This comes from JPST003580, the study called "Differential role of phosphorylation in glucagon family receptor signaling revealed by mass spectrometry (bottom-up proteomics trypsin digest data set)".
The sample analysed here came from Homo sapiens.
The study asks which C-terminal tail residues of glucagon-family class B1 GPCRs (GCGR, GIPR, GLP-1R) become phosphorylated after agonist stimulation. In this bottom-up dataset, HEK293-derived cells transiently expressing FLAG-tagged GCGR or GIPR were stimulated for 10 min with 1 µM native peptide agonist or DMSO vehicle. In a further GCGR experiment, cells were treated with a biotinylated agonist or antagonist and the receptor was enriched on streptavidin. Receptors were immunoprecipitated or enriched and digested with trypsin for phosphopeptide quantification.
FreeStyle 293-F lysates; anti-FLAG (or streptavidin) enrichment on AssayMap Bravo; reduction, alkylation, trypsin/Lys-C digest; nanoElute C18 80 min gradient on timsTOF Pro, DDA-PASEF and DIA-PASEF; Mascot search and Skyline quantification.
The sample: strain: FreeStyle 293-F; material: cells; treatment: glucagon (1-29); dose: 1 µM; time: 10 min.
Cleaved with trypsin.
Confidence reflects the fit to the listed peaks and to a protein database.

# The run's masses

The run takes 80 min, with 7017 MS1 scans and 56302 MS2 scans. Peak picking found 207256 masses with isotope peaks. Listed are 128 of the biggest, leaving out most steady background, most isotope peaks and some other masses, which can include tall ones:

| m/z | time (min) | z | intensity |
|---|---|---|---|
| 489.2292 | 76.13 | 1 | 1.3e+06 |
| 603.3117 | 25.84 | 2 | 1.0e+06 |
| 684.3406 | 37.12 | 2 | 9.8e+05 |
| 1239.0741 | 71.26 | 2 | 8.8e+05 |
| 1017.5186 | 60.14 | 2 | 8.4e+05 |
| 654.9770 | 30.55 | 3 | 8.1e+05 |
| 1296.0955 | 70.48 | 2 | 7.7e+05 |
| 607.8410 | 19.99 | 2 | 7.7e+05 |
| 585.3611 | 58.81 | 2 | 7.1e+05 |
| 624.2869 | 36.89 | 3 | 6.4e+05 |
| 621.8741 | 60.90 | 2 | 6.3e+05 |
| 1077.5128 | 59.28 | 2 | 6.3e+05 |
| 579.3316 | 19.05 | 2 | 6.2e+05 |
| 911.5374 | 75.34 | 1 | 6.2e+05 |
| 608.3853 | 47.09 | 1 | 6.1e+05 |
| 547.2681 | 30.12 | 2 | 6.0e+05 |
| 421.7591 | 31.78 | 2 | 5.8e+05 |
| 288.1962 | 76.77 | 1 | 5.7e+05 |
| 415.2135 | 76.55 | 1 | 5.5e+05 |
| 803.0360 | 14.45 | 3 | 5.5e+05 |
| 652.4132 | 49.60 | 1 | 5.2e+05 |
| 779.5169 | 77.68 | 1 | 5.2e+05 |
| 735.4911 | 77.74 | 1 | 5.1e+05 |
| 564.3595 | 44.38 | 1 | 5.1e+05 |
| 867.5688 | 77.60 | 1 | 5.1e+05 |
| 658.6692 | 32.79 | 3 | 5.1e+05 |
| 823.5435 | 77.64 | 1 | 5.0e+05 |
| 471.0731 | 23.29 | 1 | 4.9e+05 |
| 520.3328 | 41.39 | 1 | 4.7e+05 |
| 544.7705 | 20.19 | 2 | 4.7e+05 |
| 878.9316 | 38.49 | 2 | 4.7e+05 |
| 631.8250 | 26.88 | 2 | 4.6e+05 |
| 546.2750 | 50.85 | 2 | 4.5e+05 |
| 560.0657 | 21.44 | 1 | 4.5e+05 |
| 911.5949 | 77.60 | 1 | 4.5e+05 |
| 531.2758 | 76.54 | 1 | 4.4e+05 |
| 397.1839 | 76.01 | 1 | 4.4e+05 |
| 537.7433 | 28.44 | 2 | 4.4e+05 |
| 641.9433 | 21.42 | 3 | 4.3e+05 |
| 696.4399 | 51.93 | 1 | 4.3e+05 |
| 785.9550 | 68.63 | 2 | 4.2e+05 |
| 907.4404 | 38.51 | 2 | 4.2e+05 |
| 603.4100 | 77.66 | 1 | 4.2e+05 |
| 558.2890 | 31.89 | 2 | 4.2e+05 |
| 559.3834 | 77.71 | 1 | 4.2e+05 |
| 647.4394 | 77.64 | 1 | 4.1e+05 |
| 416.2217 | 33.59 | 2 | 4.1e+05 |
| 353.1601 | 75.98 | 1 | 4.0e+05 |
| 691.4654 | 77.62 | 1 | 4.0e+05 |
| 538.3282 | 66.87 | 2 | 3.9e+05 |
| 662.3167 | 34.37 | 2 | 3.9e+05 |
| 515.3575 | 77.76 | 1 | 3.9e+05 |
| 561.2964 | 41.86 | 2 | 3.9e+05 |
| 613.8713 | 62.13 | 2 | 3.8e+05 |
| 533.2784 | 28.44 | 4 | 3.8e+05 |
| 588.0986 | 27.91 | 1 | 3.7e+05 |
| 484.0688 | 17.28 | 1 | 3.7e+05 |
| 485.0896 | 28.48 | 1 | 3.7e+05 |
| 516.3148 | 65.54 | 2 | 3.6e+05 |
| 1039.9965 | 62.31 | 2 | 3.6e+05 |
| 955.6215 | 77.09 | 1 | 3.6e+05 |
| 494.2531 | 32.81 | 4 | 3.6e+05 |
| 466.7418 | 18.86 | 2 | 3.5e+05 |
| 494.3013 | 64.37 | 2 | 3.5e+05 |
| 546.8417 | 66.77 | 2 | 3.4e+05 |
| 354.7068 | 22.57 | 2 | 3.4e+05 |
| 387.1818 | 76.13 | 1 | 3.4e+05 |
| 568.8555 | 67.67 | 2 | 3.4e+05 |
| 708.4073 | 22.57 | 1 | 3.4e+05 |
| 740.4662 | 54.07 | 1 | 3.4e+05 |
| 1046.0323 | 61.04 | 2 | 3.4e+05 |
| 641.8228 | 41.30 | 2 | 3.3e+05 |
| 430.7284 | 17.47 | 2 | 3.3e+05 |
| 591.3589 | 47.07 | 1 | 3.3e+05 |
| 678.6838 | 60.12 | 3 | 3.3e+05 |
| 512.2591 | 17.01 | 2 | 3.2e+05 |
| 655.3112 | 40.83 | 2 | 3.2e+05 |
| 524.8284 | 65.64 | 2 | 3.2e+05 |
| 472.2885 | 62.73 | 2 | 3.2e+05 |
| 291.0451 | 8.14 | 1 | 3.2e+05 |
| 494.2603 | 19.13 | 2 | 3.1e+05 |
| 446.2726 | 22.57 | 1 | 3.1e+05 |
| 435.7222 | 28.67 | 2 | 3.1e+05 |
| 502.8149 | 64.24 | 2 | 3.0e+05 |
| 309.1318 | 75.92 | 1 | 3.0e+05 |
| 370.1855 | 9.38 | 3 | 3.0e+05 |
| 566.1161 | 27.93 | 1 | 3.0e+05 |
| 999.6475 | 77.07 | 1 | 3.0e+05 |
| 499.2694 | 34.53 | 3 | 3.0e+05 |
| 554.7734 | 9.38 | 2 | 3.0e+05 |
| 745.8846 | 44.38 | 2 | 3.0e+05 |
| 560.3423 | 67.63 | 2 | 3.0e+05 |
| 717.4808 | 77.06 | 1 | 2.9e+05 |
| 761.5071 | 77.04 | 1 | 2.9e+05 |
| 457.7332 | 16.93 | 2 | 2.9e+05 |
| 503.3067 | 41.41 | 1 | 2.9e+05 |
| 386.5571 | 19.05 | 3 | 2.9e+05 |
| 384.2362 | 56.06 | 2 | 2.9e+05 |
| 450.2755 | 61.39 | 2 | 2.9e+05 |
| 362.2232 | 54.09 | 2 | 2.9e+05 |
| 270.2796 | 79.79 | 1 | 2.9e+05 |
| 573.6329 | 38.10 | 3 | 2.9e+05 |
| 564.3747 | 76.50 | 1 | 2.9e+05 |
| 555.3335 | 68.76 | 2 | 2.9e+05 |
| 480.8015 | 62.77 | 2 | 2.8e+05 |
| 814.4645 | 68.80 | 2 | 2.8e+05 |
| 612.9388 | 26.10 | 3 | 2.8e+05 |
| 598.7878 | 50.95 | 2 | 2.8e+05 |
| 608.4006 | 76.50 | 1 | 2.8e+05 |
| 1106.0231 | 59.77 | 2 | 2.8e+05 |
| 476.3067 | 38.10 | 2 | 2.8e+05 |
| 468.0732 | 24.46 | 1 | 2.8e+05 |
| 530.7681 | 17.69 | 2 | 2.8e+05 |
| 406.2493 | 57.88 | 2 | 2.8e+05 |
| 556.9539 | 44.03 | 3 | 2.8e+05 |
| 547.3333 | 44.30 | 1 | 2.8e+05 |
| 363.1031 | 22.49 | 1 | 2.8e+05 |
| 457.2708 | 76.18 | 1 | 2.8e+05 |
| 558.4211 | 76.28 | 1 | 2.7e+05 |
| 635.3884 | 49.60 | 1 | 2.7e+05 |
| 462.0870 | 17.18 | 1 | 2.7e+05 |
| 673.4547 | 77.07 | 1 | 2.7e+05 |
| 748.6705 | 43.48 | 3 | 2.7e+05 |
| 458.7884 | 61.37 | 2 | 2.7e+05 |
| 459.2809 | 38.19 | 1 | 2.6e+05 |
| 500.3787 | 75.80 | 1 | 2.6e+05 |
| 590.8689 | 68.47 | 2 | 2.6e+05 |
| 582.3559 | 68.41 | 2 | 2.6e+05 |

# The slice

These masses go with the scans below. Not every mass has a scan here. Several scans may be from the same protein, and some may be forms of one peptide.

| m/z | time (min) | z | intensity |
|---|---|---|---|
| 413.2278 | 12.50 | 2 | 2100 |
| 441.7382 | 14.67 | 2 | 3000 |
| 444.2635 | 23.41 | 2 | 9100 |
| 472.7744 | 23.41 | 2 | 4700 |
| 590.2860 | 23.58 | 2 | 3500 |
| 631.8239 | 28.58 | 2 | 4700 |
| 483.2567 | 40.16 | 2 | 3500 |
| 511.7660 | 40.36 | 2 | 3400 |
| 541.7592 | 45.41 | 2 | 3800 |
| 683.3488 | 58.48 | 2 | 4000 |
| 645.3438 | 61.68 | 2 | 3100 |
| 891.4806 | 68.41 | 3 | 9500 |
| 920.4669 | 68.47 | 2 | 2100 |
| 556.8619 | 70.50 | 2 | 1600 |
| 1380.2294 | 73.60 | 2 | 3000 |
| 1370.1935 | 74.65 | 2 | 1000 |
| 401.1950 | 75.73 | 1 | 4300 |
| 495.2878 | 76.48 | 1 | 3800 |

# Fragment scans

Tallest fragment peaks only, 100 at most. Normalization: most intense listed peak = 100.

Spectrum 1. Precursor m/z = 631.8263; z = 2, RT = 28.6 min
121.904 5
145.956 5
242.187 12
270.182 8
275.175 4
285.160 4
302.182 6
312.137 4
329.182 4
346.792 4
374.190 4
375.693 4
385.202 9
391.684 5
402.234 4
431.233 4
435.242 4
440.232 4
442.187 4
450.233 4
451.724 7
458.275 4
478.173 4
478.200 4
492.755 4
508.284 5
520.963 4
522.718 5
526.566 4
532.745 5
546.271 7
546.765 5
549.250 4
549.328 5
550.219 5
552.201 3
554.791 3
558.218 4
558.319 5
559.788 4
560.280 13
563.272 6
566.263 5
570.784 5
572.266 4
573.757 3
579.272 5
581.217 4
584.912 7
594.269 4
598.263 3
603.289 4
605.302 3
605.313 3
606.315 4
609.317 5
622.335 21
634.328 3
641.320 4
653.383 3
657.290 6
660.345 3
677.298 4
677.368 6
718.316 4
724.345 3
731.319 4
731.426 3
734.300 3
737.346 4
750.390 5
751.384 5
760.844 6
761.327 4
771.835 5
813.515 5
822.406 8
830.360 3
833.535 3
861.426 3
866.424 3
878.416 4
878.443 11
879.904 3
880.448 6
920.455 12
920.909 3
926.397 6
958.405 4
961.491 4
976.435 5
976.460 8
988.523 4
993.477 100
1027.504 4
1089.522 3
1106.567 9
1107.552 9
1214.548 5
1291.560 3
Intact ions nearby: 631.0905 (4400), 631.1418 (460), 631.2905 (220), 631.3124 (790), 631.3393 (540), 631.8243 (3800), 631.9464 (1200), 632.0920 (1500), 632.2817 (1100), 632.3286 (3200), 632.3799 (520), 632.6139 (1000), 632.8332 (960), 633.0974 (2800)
Match: [Carbamidomethyl]-VIDQQNGLYR
Estimated probability: 85%
Other possibilities: none in contention
From: Replication protein A 70 kDa DNA-binding subunit (RPA1, P27694)
Annotated peaks:
242.187 a2
270.182 b2
375.693 y6(2+)
385.202 b3
508.284 y4
605.302 y5-NH3
622.335 y5
641.320 b5
737.346 b6-H2O
750.390 y6
861.426 y7-NH3
878.443 y7
976.460 y8-NH3
993.477 y8
1089.522 y9-NH3
1106.567 y9

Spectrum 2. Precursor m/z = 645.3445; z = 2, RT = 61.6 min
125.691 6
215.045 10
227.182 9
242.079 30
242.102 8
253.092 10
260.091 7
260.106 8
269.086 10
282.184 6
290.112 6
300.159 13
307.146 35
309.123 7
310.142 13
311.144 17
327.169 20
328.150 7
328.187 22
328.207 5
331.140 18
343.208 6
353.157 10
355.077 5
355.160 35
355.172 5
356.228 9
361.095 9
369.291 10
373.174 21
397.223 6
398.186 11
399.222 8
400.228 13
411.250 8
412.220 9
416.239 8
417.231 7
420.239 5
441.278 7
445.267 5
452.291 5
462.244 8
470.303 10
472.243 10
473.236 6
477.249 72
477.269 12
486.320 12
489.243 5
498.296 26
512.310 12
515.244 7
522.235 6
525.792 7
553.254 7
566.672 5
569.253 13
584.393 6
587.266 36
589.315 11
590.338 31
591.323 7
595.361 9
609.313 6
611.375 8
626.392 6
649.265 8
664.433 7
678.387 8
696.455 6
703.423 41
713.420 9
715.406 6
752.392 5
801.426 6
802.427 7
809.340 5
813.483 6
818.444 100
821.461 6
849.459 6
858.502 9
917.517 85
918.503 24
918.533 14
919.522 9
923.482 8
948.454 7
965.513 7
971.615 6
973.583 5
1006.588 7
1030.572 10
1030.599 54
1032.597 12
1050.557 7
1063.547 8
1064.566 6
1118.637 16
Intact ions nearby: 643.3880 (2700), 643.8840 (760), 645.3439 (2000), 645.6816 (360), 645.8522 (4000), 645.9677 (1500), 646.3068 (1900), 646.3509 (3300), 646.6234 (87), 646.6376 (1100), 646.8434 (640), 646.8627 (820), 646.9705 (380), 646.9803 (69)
Match: [Carbamidomethyl]-DSLVDIIGIC[Carbamidomethyl]K
Estimated probability: 70%
Other possibilities: none in contention
From: Replication protein A 70 kDa DNA-binding subunit (RPA1, P27694), if the peptide is right
Annotated peaks:
242.079 b2-H2O
260.091 b2
307.146 y2
328.187 int. LVD
355.160 b3-H2O
373.174 b3
472.243 b4
477.249 y4
569.253 b5-H2O
587.266 b5
590.338 y5
703.423 y6
801.426 y7-NH3
818.444 y7
917.517 y8
1030.599 y9

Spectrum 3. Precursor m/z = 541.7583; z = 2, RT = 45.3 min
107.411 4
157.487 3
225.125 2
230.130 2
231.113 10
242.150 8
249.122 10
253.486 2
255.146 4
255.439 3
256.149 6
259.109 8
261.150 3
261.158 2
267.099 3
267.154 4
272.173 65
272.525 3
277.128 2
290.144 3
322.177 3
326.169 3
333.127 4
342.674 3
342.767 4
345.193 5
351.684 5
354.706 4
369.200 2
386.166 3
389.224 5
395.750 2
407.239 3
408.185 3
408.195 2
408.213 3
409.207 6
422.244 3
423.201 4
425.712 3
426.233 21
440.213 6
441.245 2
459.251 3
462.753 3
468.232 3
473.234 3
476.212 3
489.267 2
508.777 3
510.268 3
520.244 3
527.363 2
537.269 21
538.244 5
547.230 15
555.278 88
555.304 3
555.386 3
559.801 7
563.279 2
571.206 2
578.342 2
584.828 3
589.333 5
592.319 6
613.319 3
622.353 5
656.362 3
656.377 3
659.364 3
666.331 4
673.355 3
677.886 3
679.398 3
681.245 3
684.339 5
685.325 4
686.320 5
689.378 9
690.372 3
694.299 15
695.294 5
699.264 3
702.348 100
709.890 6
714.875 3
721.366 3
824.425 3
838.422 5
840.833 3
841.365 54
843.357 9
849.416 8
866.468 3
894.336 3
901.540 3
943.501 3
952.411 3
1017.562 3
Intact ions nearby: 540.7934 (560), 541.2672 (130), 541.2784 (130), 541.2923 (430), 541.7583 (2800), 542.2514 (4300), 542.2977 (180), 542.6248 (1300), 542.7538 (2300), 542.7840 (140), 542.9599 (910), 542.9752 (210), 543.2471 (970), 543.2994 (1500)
Match: LQFFC[Carbamidomethyl]DPR
Estimated probability: 95%
Other possibilities: none in contention
From: Acylglycerol kinase, mitochondrial (AGK, Q53H12)
Annotated peaks:
225.125 b2-NH3
242.150 b2
255.146 y2-NH3
272.173 y2
389.224 b3
423.201 int. QFF
476.212 y7-H2O(2+)
547.230 y4
694.299 y5
841.365 y6
952.411 y7-NH3

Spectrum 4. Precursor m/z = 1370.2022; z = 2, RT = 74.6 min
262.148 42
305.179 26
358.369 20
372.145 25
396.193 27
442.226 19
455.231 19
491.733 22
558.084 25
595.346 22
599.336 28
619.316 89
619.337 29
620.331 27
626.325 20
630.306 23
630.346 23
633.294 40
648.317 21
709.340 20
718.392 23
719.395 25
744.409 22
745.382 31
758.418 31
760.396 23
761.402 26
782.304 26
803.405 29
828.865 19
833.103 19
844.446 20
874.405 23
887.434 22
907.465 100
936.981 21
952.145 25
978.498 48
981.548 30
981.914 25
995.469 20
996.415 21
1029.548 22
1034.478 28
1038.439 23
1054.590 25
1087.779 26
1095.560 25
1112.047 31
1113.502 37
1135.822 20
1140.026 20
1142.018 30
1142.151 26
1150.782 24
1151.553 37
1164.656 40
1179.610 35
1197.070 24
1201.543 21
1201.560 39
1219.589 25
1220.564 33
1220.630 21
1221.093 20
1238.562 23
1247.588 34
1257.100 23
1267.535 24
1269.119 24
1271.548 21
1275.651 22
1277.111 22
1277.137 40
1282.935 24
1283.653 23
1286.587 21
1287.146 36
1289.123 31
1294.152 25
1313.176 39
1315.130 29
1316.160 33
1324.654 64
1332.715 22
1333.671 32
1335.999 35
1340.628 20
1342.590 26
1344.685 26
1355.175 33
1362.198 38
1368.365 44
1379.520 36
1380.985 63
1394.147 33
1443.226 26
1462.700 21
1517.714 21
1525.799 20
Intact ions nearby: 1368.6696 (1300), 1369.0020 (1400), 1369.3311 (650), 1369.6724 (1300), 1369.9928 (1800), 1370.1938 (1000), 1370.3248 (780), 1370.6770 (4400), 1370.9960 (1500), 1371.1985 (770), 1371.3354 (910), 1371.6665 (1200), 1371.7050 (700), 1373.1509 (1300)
Match: YNQIQLFAPAEWVALNYVPFAER
Estimated probability: 90%
Other possibilities: none in contention
From: Protein MON2 homolog (MON2, Q7Z3U7)
Annotated peaks:
619.316 y5
718.392 y6
760.396 b6
907.465 b7
978.498 b8
1179.610 y10

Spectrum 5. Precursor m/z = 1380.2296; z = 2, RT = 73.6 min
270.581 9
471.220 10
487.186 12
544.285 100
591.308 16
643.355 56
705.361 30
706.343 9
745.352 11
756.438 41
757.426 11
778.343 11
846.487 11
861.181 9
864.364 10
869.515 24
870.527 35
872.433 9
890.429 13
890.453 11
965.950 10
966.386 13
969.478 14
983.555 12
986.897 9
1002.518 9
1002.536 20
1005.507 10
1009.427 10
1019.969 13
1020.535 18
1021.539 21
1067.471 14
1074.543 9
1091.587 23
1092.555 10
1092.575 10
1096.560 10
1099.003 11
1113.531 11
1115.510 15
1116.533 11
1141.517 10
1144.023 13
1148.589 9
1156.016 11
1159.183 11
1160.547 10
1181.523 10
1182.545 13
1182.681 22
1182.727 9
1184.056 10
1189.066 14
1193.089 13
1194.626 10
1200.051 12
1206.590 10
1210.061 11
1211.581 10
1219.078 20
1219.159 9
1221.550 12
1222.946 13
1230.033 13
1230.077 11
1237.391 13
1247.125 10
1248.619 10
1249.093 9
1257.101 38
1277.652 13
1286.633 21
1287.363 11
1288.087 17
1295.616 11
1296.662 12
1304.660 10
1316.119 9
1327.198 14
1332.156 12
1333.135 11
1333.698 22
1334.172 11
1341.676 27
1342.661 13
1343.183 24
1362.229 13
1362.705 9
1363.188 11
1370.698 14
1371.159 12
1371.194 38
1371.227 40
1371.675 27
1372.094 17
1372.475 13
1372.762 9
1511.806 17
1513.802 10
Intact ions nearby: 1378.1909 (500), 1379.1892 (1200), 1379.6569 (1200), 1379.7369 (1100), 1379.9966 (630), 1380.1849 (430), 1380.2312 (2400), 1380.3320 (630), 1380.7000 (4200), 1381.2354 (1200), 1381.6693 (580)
Match: SNYLLN[Deamidated]TTIAGVEEADVVLLVGTNPR
Estimated probability: 55%
Other possibilities: SNYLLNTTIAGVEEADVVLLVGTNPR selected as M+1 25%; SN[Deamidated]YLLNTTIAGVEEADVVLLVGTNPR 5%
From: NADH-ubiquinone oxidoreductase 75 kDa subunit, mitochondrial (NDUFS1, P28331)
Annotated peaks for the first candidate:
544.285 y5
591.308 b5
643.355 y6
706.343 b6
756.438 y7
869.515 y8
890.429 b8-H2O
1021.539 b9
1074.543 b10-H2O
1092.555 b10
1182.681 y11
1371.227 prec-H2O(2+)
1511.806 y14

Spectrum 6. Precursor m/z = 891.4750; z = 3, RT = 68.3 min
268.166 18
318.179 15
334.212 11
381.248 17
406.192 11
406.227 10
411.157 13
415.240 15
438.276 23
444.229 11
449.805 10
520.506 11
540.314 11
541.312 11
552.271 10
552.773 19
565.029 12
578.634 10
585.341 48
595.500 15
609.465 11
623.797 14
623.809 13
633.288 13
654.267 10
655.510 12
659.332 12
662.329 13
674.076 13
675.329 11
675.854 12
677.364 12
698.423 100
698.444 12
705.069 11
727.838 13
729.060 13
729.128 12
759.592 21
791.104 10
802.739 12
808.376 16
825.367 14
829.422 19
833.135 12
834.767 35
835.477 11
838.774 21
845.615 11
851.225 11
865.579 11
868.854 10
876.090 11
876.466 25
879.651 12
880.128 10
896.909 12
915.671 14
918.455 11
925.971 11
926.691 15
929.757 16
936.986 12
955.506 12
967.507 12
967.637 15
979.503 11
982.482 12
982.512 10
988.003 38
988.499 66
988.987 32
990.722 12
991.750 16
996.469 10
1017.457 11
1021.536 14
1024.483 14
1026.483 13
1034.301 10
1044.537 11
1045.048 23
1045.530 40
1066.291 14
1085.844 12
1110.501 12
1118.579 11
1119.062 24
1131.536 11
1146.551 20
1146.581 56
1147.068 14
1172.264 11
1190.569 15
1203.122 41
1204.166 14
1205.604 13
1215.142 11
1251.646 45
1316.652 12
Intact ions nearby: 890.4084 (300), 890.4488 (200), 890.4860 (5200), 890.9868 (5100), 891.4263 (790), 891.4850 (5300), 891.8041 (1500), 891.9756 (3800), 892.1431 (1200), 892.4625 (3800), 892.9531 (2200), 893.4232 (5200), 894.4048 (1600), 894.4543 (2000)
Match: [Carbamidomethyl]-IPIGFIPLGETSSLSHTLFAESGNK
Estimated probability: 40%
Other possibilities: none in contention
From: Acylglycerol kinase, mitochondrial (AGK, Q53H12), if the peptide is right
Annotated peaks:
268.166 b2
318.179 y3
381.248 b3
438.276 b4
552.271 y10(2+)
585.341 b5
698.423 b6
834.767 y24(3+)
988.003 y19(2+)
988.499 y19(2+) iso1
1044.537 y20(2+)
1045.048 y20(2+) iso1
1146.581 y22(2+)
1190.569 y11
1203.122 y23(2+)
1251.646 y24(2+)

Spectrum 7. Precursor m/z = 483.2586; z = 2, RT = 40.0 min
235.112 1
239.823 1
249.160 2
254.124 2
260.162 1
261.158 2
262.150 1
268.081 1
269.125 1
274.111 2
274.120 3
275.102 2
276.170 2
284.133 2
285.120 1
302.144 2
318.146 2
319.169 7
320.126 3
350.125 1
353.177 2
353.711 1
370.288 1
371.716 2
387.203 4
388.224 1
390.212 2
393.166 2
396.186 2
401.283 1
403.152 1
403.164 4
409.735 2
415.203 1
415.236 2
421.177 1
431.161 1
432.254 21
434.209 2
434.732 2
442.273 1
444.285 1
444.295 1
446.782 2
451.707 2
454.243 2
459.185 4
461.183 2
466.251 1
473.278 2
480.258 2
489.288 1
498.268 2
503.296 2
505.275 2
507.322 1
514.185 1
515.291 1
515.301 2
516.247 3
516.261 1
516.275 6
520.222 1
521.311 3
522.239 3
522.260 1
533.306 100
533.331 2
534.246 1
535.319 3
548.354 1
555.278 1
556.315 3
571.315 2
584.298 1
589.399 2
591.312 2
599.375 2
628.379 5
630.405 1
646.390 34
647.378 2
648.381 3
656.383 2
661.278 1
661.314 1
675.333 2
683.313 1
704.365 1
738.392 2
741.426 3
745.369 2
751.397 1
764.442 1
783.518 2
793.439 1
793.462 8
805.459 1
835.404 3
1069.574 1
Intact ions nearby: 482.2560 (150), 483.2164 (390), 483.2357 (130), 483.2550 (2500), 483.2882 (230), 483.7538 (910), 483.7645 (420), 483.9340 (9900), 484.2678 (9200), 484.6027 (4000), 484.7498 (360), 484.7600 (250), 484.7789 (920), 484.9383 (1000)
Match: GDFITIGSR
Estimated probability: 99%
Other possibilities: none in contention
From: Acylglycerol kinase, mitochondrial (AGK, Q53H12)
Annotated peaks:
261.158 int. FI
262.150 y2
302.144 y3-NH3
319.169 y3
320.126 b3
388.224 y7-H2O(2+)
415.203 b4-H2O
415.236 y4-NH3
432.254 y4
515.291 y5-H2O
516.247 b5-H2O
516.275 y5-NH3
533.306 y5
534.246 b5
628.379 y6-H2O
646.390 y6
704.365 b7
793.462 y7

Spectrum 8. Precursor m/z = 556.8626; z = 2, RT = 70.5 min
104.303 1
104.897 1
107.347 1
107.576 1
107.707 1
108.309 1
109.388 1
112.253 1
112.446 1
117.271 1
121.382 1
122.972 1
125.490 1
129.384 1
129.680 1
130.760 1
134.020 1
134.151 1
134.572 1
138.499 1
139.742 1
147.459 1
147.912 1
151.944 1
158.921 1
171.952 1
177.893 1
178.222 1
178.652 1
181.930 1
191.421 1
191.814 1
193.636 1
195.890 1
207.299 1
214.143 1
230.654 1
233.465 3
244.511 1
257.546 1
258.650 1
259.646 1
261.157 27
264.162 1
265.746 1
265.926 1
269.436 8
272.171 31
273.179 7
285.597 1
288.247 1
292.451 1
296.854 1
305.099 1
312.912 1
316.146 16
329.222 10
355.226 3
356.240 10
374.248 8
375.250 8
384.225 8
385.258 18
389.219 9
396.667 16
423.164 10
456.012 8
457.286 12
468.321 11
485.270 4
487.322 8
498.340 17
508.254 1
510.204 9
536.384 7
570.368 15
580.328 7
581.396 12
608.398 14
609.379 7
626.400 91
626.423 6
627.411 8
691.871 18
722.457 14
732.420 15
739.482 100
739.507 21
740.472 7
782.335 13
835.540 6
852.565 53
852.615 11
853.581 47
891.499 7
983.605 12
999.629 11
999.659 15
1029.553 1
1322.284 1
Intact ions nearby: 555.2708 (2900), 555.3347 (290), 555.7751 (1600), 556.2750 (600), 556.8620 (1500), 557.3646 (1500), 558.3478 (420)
Match: LFLLQLIPR
Estimated probability: 99%
Other possibilities: none in contention
From: Fanconi anemia group A protein (FANCA, O15360)
Annotated peaks:
261.157 b2
272.171 y2
356.240 b3-H2O
374.248 b3
385.258 y3
468.321 int. LLQL
487.322 b4
498.340 y4
609.379 y5-NH3
626.400 y5
722.457 y6-NH3
739.482 y6
835.540 y7-NH3
852.565 y7
999.629 y8

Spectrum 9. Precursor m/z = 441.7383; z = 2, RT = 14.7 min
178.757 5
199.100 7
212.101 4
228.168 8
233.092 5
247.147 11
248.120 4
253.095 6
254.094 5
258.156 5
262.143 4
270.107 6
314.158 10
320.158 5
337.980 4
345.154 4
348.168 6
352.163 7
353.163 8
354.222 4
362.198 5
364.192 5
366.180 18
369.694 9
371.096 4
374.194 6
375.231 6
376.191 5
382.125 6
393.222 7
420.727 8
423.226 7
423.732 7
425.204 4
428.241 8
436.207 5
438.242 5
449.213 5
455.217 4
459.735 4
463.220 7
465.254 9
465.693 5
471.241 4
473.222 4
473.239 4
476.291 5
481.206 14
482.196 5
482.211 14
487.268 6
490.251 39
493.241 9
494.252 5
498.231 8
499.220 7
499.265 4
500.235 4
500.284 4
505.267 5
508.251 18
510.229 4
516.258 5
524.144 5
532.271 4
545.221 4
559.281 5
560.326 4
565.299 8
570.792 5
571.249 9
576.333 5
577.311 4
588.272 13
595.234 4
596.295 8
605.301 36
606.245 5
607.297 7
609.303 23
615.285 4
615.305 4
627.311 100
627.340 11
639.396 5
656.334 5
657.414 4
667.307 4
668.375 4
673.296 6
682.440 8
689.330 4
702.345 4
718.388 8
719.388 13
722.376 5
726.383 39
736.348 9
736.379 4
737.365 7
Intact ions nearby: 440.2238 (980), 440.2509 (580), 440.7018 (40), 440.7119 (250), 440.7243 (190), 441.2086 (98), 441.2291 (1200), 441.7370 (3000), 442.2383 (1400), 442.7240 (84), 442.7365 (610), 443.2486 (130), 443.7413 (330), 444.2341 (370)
Match: [Carbamidomethyl]-VVHDLDK
Estimated probability: 90%
Other possibilities: none in contention
From: Mitochondrial inner membrane protein OXA1L (OXA1L, Q15070)
Annotated peaks:
228.168 a2
262.143 y2
314.158 y5(2+)
352.163 int. VHD
366.180 int. HDL
375.231 y3
393.222 b3
473.222 y4-NH3
481.206 int. HDLD
490.251 y4
508.251 b4
609.303 y5-H2O
627.311 y5
726.383 y6
736.348 b6

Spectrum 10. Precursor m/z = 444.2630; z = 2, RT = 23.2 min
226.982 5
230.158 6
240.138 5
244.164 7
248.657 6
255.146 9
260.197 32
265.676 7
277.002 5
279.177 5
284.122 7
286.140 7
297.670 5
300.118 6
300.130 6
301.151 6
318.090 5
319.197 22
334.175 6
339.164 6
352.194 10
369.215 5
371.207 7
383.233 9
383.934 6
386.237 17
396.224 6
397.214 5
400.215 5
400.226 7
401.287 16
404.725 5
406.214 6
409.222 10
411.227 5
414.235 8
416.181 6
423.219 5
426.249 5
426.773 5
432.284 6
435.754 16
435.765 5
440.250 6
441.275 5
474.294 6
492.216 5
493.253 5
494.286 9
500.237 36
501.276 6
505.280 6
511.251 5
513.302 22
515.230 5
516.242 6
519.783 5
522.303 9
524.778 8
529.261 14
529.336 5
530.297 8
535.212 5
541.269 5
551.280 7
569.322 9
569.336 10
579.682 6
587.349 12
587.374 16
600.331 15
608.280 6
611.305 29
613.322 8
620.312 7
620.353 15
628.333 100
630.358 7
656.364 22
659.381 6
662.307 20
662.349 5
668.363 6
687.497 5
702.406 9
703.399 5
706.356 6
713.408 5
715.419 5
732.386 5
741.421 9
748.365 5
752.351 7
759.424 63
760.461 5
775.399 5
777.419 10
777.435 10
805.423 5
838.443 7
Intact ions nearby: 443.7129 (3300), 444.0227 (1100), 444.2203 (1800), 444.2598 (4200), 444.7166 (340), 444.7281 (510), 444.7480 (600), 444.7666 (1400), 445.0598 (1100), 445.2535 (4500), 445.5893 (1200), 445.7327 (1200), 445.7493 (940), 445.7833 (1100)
Match: KGDIVDIK
Estimated probability: 99%
Other possibilities: none in contention
From: Large ribosomal subunit protein eL21 (RPL21, P46778)
Annotated peaks:
260.197 y2
284.122 b3-NH3
286.140 int. GDI
301.151 b3
371.207 b7(2+)
386.237 a4
396.224 b4-H2O
397.214 b4-NH3
414.235 b4
435.754 prec-NH3(2+)
474.294 y4
513.302 b5
587.374 y5
600.331 a6
611.305 b6-NH3
628.333 b6
702.406 y6
741.421 b7
759.424 y7

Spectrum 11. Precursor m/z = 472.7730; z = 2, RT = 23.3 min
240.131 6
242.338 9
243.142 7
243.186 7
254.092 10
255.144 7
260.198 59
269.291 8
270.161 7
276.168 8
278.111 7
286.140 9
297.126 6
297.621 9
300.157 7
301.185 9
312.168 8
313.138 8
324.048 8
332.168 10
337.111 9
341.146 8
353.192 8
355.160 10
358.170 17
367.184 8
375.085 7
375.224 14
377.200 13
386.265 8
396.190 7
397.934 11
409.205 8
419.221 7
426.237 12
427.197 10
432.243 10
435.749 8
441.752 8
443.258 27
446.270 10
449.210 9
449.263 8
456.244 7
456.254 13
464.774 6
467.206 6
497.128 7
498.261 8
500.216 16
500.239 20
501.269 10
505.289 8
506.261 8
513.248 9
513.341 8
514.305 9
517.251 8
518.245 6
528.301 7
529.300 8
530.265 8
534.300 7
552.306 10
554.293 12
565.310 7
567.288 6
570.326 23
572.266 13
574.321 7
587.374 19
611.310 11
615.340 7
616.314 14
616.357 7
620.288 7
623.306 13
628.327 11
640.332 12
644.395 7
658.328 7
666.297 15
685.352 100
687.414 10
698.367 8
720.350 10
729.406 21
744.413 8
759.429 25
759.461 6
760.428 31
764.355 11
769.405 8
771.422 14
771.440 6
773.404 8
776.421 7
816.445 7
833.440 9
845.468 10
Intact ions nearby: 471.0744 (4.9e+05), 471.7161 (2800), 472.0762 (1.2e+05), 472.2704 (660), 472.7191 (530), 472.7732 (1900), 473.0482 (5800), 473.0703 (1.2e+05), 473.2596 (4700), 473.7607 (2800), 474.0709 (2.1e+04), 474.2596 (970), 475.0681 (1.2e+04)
Match: [Carbamidomethyl]-KGDIVDIK
Estimated probability: 30%
Other possibilities: KGD[Carbamidomethyl]IVDIK 10%
From: Large ribosomal subunit protein eL21 (RPL21, P46778), if the peptide is right
Annotated peaks for the first candidate:
243.142 b2
260.198 y2
286.140 int. GDI
341.146 b3-NH3
358.170 b3
375.224 y3
552.306 b5-H2O
570.326 b5
587.374 y5
685.352 b6
759.429 y7

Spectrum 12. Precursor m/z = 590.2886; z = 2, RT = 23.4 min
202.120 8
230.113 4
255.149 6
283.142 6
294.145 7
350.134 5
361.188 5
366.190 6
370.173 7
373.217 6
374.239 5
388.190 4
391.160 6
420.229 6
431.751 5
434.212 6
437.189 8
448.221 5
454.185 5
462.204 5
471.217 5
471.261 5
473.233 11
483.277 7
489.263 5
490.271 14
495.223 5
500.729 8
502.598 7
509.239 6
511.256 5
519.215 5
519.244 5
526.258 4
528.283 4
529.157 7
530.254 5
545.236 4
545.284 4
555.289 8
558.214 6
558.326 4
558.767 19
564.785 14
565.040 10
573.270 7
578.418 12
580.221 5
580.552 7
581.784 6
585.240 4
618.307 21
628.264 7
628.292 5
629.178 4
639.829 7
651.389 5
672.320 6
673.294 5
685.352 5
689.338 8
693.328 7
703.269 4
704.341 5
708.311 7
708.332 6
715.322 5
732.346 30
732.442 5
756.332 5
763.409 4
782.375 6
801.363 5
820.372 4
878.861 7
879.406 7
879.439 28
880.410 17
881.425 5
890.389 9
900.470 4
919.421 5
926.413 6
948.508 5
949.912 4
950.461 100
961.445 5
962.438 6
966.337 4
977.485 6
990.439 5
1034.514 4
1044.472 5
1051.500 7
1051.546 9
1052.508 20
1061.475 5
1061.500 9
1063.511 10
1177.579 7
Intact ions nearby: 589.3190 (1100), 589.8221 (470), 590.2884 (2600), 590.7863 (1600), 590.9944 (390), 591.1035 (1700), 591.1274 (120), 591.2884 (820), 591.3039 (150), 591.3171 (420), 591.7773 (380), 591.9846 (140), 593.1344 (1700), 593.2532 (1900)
Match: [Carbamidomethyl]-ATAFNEQVDK
Estimated probability: 85%
Other possibilities: none in contention
From: Replication protein A 70 kDa DNA-binding subunit (RPA1, P27694)
Annotated peaks:
202.120 a2
230.113 b2
283.142 b3-H2O
391.160 int. FNE
448.221 b4
471.217 int. NEQV
471.261 y4-H2O
489.263 y4
519.215 int. FNEQ
526.258 y9(2+)
545.236 b5-NH3
618.307 y5
673.294 b6-H2O
715.322 y6-NH3
732.346 y6
801.363 b7-H2O
879.406 y7
950.461 y8
1051.500 y9

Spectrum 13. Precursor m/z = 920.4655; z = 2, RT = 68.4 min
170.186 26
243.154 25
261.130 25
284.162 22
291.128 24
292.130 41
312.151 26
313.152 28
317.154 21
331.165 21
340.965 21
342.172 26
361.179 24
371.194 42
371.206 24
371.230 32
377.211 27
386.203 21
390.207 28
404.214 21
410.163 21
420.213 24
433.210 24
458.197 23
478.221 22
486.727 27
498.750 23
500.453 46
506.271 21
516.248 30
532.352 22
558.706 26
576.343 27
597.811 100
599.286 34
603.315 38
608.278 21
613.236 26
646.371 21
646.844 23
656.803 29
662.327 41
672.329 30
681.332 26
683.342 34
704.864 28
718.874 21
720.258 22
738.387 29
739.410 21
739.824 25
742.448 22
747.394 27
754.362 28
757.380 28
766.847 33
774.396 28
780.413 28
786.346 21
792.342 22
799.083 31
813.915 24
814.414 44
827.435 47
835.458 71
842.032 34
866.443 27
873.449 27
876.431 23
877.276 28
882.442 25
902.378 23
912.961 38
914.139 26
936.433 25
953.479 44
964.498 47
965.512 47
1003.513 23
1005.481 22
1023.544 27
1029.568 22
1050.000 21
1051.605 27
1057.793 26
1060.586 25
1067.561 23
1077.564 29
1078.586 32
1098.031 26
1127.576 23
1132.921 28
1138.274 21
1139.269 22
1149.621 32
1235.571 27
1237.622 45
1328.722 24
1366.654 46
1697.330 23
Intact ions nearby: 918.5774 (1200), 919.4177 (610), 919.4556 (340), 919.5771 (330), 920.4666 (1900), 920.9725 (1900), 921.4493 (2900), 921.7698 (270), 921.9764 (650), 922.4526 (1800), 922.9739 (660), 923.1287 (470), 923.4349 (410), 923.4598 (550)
Match: [Carbamidomethyl]-GVFLEC[Carbamidomethyl]LEPYILSDK
Estimated probability: 35%
Other possibilities: none in contention
From: Vacuolar protein sorting-associated protein 8 homolog (VPS8, Q8N3P4), if the peptide is right
Annotated peaks:
331.165 y3-H2O
603.315 b5
813.915 y13(2+)
814.414 y13(2+) iso1
835.458 y7
876.431 b7
964.498 y8
1005.481 b8
1077.564 y9
1237.622 y10
1366.654 y11

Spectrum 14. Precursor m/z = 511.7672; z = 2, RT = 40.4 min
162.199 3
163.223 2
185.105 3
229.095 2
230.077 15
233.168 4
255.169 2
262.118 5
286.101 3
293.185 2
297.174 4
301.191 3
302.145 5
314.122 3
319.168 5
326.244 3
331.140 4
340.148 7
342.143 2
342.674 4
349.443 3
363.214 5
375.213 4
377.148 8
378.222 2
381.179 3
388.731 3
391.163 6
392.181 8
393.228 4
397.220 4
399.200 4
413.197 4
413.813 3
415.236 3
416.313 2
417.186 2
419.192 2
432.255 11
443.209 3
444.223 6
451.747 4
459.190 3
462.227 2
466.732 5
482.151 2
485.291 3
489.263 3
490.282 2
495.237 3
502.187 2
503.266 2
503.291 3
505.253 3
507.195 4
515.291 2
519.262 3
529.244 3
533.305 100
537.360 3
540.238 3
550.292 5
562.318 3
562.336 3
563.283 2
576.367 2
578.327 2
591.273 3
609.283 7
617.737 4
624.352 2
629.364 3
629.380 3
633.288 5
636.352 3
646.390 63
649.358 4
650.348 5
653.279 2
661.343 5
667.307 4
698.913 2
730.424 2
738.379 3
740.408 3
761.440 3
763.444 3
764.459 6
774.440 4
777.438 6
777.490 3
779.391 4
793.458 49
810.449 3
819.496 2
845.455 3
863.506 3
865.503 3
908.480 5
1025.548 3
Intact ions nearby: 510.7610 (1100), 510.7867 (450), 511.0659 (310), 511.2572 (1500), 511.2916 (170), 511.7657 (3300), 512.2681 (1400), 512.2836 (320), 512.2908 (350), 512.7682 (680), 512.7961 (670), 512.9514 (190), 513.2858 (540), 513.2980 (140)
Against scan 7, this peptide measures about 57.02 Da heavier. Shared peaks include scan 7's y3, y4, y5, y6 and y7. Moved by the same mass: that scan's b3 to 377.148, b5 to 591.273.
Match: [Carbamidomethyl]-GDFITIGSR
Estimated probability: 85%
Other possibilities: none in contention
From: Acylglycerol kinase, mitochondrial (AGK, Q53H12)
Annotated peaks:
230.077 b2
302.145 y3-NH3
319.168 y3
377.148 b3
415.236 y4-NH3
432.255 y4
515.291 y5-H2O
533.305 y5
563.283 a5
591.273 b5
629.364 y6-NH3
646.390 y6
793.458 y7
908.480 y8

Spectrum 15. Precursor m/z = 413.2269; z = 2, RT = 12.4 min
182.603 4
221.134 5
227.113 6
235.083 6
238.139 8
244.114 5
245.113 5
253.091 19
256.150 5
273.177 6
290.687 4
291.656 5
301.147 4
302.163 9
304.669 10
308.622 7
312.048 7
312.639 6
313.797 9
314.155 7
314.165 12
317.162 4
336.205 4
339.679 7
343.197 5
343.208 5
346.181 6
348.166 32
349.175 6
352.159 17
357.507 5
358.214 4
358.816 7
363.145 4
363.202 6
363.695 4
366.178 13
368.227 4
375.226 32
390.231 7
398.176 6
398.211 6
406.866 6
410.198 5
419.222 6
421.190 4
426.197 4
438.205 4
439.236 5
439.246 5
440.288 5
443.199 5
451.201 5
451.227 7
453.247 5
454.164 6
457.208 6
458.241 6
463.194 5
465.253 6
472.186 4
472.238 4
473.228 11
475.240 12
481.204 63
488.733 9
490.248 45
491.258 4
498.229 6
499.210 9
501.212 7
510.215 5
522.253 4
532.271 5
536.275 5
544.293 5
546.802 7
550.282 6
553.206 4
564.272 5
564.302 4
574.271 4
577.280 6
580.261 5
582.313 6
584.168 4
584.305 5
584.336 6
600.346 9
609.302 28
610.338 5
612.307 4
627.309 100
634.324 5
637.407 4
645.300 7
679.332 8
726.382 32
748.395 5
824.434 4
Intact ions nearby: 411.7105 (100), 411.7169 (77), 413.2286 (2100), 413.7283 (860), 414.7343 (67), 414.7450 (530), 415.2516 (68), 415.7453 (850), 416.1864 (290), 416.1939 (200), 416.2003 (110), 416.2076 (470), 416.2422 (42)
Relative to scan 9, the neutral mass is about 57.02 Da lighter. Recurring here: that scan's y3, y4, y5, y5(2+) and y6. Moved by the same mass: scan 9's b3 to 336.205, b4 to 451.227, b6 to 679.332.
Match: VVHDLDK
Estimated probability: 99%
Other possibilities: none in contention
From: Mitochondrial inner membrane protein OXA1L (OXA1L, Q15070)
Annotated peaks:
245.113 y2-NH3
314.155 y5(2+)
336.205 b3
352.159 int. VHD
363.695 y6(2+)
366.178 int. HDL
375.226 y3
451.227 b4
472.238 y4-H2O
473.228 y4-NH3
481.204 int. HDLD
490.248 y4
609.302 y5-H2O
627.309 y5
679.332 b6
726.382 y6

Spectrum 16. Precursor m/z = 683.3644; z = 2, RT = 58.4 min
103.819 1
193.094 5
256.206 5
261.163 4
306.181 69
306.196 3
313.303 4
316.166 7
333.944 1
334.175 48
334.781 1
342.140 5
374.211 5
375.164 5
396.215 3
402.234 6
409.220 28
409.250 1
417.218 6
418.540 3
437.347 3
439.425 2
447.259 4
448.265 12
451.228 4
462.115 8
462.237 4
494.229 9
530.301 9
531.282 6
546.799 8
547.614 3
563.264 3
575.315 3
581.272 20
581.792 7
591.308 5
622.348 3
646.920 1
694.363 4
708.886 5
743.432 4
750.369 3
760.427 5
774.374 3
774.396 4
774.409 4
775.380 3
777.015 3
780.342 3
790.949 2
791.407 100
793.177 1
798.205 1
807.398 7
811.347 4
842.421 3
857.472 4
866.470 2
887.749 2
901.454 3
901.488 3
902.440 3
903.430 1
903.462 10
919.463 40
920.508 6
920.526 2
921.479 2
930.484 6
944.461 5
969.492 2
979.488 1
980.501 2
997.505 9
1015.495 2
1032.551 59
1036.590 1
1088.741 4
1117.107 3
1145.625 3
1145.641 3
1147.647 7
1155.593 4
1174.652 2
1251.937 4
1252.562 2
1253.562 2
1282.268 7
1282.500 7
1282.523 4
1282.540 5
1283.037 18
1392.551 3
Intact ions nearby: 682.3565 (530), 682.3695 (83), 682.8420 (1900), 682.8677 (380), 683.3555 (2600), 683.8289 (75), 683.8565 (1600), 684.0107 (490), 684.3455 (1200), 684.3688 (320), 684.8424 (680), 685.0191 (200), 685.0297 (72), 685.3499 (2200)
Match: [Carbamidomethyl]-YLLQPLGDFSR
Estimated probability: 85%
Other possibilities: none in contention
From: Protein MON2 homolog (MON2, Q7Z3U7)
Annotated peaks:
193.094 a1
306.181 a2
316.166 b2-H2O
334.175 b2
409.220 y3
447.259 b3
451.228 y8-H2O(2+)
563.264 y5-H2O
575.315 b4
581.272 y5
694.363 y6
774.374 y7-NH3
791.407 y7
901.454 y8-H2O
902.440 y8-NH3
919.463 y8
1032.551 y9
1145.625 y10

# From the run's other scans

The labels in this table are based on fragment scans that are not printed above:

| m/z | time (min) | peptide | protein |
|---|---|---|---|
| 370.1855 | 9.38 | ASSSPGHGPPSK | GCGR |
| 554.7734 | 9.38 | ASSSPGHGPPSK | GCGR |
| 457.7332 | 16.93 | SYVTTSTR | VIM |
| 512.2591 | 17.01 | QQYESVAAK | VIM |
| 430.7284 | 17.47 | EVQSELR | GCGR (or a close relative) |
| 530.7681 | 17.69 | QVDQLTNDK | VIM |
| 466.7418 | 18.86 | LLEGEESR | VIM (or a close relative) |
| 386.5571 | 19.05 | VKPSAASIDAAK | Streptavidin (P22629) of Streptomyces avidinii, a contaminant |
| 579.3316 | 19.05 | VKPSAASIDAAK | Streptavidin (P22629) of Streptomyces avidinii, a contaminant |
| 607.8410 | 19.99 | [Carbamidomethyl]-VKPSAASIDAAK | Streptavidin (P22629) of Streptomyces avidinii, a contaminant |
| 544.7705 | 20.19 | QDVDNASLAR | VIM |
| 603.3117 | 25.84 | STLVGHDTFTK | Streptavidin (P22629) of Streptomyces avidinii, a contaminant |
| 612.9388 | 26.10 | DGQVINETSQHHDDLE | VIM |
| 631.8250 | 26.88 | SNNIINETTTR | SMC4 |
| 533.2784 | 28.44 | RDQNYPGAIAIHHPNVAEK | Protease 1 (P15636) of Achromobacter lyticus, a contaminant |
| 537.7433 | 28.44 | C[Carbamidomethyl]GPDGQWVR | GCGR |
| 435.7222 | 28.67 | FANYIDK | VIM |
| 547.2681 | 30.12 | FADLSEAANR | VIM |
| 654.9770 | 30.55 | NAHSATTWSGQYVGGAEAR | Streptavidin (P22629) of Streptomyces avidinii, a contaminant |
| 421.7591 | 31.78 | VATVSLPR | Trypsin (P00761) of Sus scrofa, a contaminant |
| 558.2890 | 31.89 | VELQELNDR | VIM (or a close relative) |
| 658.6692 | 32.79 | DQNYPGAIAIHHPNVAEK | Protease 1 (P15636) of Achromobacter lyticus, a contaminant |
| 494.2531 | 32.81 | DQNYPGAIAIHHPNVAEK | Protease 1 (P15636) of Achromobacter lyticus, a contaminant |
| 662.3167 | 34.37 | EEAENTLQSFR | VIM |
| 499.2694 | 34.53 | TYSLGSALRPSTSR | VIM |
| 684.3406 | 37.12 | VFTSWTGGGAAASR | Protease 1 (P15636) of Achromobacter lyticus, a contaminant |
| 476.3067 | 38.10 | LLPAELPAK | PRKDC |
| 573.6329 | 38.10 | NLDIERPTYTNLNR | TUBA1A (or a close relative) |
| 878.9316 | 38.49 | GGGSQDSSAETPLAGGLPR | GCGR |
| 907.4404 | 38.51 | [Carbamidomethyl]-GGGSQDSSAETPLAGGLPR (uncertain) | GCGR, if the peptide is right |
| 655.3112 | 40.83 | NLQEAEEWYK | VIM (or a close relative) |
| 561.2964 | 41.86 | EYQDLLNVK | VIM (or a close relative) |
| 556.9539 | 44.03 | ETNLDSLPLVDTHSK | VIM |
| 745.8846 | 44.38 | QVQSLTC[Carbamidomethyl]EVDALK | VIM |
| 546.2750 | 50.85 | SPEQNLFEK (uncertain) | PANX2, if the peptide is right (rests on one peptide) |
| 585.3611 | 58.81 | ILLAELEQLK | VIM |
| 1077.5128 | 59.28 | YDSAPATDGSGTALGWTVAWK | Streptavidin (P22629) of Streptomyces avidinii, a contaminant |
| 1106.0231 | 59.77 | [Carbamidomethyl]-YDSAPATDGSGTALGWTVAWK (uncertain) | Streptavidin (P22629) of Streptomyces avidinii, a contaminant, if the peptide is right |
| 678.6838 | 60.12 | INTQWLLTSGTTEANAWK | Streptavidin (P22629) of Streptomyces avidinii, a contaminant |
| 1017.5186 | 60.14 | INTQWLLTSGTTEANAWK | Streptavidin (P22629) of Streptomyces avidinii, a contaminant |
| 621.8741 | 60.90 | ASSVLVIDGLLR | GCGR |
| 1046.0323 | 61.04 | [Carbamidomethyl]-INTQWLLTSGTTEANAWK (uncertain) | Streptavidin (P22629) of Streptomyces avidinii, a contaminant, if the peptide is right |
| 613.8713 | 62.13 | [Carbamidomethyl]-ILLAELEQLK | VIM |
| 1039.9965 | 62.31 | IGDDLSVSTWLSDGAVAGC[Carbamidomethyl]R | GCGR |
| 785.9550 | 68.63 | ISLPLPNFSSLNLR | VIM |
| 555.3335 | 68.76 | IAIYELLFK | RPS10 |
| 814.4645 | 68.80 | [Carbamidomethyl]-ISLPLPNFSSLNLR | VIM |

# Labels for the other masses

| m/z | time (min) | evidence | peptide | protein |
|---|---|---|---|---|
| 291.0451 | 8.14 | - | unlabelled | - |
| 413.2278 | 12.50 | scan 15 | VVHDLDK | OXA1L |
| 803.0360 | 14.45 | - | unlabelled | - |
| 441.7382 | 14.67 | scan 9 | [Carbamidomethyl]-VVHDLDK | OXA1L |
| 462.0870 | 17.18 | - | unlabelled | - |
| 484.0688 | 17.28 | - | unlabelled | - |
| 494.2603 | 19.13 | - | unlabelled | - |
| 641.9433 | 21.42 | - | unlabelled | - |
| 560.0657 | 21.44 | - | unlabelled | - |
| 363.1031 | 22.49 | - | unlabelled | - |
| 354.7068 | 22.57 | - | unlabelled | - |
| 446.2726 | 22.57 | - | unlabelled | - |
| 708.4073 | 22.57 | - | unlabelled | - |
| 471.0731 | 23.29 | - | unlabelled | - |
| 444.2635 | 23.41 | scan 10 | KGDIVDIK | RPL21 |
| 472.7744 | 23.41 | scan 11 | [Carbamidomethyl]-KGDIVDIK (only a guess) | RPL21, if the peptide is right |
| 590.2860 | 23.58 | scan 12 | [Carbamidomethyl]-ATAFNEQVDK | RPA1 |
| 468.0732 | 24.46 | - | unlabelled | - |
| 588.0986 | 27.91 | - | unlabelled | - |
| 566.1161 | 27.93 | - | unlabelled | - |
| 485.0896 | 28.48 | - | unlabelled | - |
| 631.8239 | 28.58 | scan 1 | [Carbamidomethyl]-VIDQQNGLYR | RPA1 |
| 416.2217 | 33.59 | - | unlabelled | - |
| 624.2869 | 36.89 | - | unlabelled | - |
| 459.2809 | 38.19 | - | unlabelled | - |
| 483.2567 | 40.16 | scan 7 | GDFITIGSR | AGK |
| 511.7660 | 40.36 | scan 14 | [Carbamidomethyl]-GDFITIGSR | AGK |
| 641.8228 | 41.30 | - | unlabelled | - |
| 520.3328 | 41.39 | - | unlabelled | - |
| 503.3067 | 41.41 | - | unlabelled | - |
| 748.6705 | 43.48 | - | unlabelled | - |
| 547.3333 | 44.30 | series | probably a PEG-type polymer or detergent, in a series 44.026 Da apart in neutral mass | - |
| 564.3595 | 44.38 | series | probably a PEG-type polymer or detergent, in a series 44.026 Da apart in neutral mass | - |
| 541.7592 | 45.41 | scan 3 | LQFFC[Carbamidomethyl]DPR | AGK |
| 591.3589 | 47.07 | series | probably a PEG-type polymer or detergent, in a series 44.026 Da apart in neutral mass | - |
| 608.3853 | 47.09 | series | probably a PEG-type polymer or detergent, in a series 44.026 Da apart in neutral mass | - |
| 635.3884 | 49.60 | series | probably a PEG-type polymer or detergent, in a series 44.026 Da apart in neutral mass | - |
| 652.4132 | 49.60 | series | probably a PEG-type polymer or detergent, in a series 44.026 Da apart in neutral mass | - |
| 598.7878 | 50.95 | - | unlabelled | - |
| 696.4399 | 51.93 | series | probably a PEG-type polymer or detergent, in a series 44.026 Da apart in neutral mass | - |
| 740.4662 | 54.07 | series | probably a PEG-type polymer or detergent, in a series 44.026 Da apart in neutral mass | - |
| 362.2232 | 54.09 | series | probably a PEG-type polymer or detergent, in a series 44.026 Da apart in neutral mass | - |
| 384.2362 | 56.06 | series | probably a PEG-type polymer or detergent, in a series 44.026 Da apart in neutral mass | - |
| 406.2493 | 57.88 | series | probably a PEG-type polymer or detergent, in a series 44.026 Da apart in neutral mass | - |
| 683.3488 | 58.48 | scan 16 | [Carbamidomethyl]-YLLQPLGDFSR | MON2 |
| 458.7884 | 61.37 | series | probably a PEG-type polymer or detergent, in a series 44.026 Da apart in neutral mass | - |
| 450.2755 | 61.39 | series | probably a PEG-type polymer or detergent, in a series 44.026 Da apart in neutral mass | - |
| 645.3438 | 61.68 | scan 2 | [Carbamidomethyl]-DSLVDIIGIC[Carbamidomethyl]K (uncertain) | RPA1, if the peptide is right |
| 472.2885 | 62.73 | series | probably a PEG-type polymer or detergent, in a series 44.026 Da apart in neutral mass | - |
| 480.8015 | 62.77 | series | probably a PEG-type polymer or detergent, in a series 44.026 Da apart in neutral mass | - |
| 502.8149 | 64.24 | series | probably a PEG-type polymer or detergent, in a series 44.026 Da apart in neutral mass | - |
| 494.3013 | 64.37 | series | probably a PEG-type polymer or detergent, in a series 44.026 Da apart in neutral mass | - |
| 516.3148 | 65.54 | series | probably a PEG-type polymer or detergent, in a series 44.026 Da apart in neutral mass | - |
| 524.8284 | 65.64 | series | probably a PEG-type polymer or detergent, in a series 44.026 Da apart in neutral mass | - |
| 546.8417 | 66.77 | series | probably a PEG-type polymer or detergent, in a series 44.026 Da apart in neutral mass | - |
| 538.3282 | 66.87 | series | probably a PEG-type polymer or detergent, in a series 44.026 Da apart in neutral mass | - |
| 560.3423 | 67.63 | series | probably a PEG-type polymer or detergent, in a series 44.026 Da apart in neutral mass | - |
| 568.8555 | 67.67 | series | probably a PEG-type polymer or detergent, in a series 44.026 Da apart in neutral mass | - |
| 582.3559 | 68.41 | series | probably a PEG-type polymer or detergent, in a series 44.026 Da apart in neutral mass | - |
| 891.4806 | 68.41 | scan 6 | [Carbamidomethyl]-IPIGFIPLGETSSLSHTLFAESGNK (only a guess) | AGK, if the peptide is right |
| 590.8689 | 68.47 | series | probably a PEG-type polymer or detergent, in a series 44.026 Da apart in neutral mass | - |
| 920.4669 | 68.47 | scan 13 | [Carbamidomethyl]-GVFLEC[Carbamidomethyl]LEPYILSDK (only a guess) | VPS8, if the peptide is right |
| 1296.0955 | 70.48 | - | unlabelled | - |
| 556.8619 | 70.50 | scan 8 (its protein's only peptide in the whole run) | LFLLQLIPR | FANCA (rests on one peptide) |
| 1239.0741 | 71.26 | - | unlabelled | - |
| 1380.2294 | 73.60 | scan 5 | SNYLLN[Deamidated]TTIAGVEEADVVLLVGTNPR (modification uncertain) | NDUFS1 |
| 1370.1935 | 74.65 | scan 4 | YNQIQLFAPAEWVALNYVPFAER | MON2 |
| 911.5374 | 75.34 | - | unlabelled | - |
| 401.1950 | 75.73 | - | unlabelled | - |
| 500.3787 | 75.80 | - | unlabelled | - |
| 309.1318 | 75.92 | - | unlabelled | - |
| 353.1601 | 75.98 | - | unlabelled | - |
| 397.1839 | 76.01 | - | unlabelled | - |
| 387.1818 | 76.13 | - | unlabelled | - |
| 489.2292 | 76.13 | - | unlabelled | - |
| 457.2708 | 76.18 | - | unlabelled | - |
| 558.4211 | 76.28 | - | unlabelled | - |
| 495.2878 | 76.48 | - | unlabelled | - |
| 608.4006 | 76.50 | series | probably a PEG-type polymer or detergent, in a series 44.026 Da apart in neutral mass | - |
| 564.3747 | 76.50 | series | probably a PEG-type polymer or detergent, in a series 44.026 Da apart in neutral mass | - |
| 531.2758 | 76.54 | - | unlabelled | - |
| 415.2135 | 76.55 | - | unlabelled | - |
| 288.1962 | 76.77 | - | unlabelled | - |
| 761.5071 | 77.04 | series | probably a PEG-type polymer or detergent, in a series 44.026 Da apart in neutral mass | - |
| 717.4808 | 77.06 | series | probably a PEG-type polymer or detergent, in a series 44.026 Da apart in neutral mass | - |
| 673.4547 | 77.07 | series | probably a PEG-type polymer or detergent, in a series 44.026 Da apart in neutral mass | - |
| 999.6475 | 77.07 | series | probably a PEG-type polymer or detergent, in a series 44.026 Da apart in neutral mass | - |
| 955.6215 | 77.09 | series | probably a PEG-type polymer or detergent, in a series 44.026 Da apart in neutral mass | - |
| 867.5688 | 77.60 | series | probably a PEG-type polymer or detergent, in a series 44.026 Da apart in neutral mass | - |
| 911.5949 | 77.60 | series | probably a PEG-type polymer or detergent, in a series 44.026 Da apart in neutral mass | - |
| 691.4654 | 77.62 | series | probably a PEG-type polymer or detergent, in a series 44.026 Da apart in neutral mass | - |
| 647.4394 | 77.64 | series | probably a PEG-type polymer or detergent, in a series 44.026 Da apart in neutral mass | - |
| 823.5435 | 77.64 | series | probably a PEG-type polymer or detergent, in a series 44.026 Da apart in neutral mass | - |
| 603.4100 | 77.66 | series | probably a PEG-type polymer or detergent, in a series 44.026 Da apart in neutral mass | - |
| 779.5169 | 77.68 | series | probably a PEG-type polymer or detergent, in a series 44.026 Da apart in neutral mass | - |
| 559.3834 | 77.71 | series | probably a PEG-type polymer or detergent, in a series 44.026 Da apart in neutral mass | - |
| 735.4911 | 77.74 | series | probably a PEG-type polymer or detergent, in a series 44.026 Da apart in neutral mass | - |
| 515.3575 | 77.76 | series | probably a PEG-type polymer or detergent, in a series 44.026 Da apart in neutral mass | - |
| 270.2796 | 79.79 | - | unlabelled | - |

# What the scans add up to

- Scans 1 and 12: 2 peptides of Replication protein A 70 kDa DNA-binding subunit (RPA1, P27694). These scans cover residues 235-244 and 490-499 of its 616 residues. Scan 2 may belong here too.
- Scans 3, 7 and 14: 2 peptides of Acylglycerol kinase, mitochondrial (AGK, Q53H12). These scans cover residues 343-351 and 404-411 of its 422 residues. Scan 6 may belong here too.
- Scans 4 and 16: 2 peptides of Protein MON2 homolog (MON2, Q7Z3U7). These scans cover residues 1131-1141 and 1390-1412 of its 1717 residues.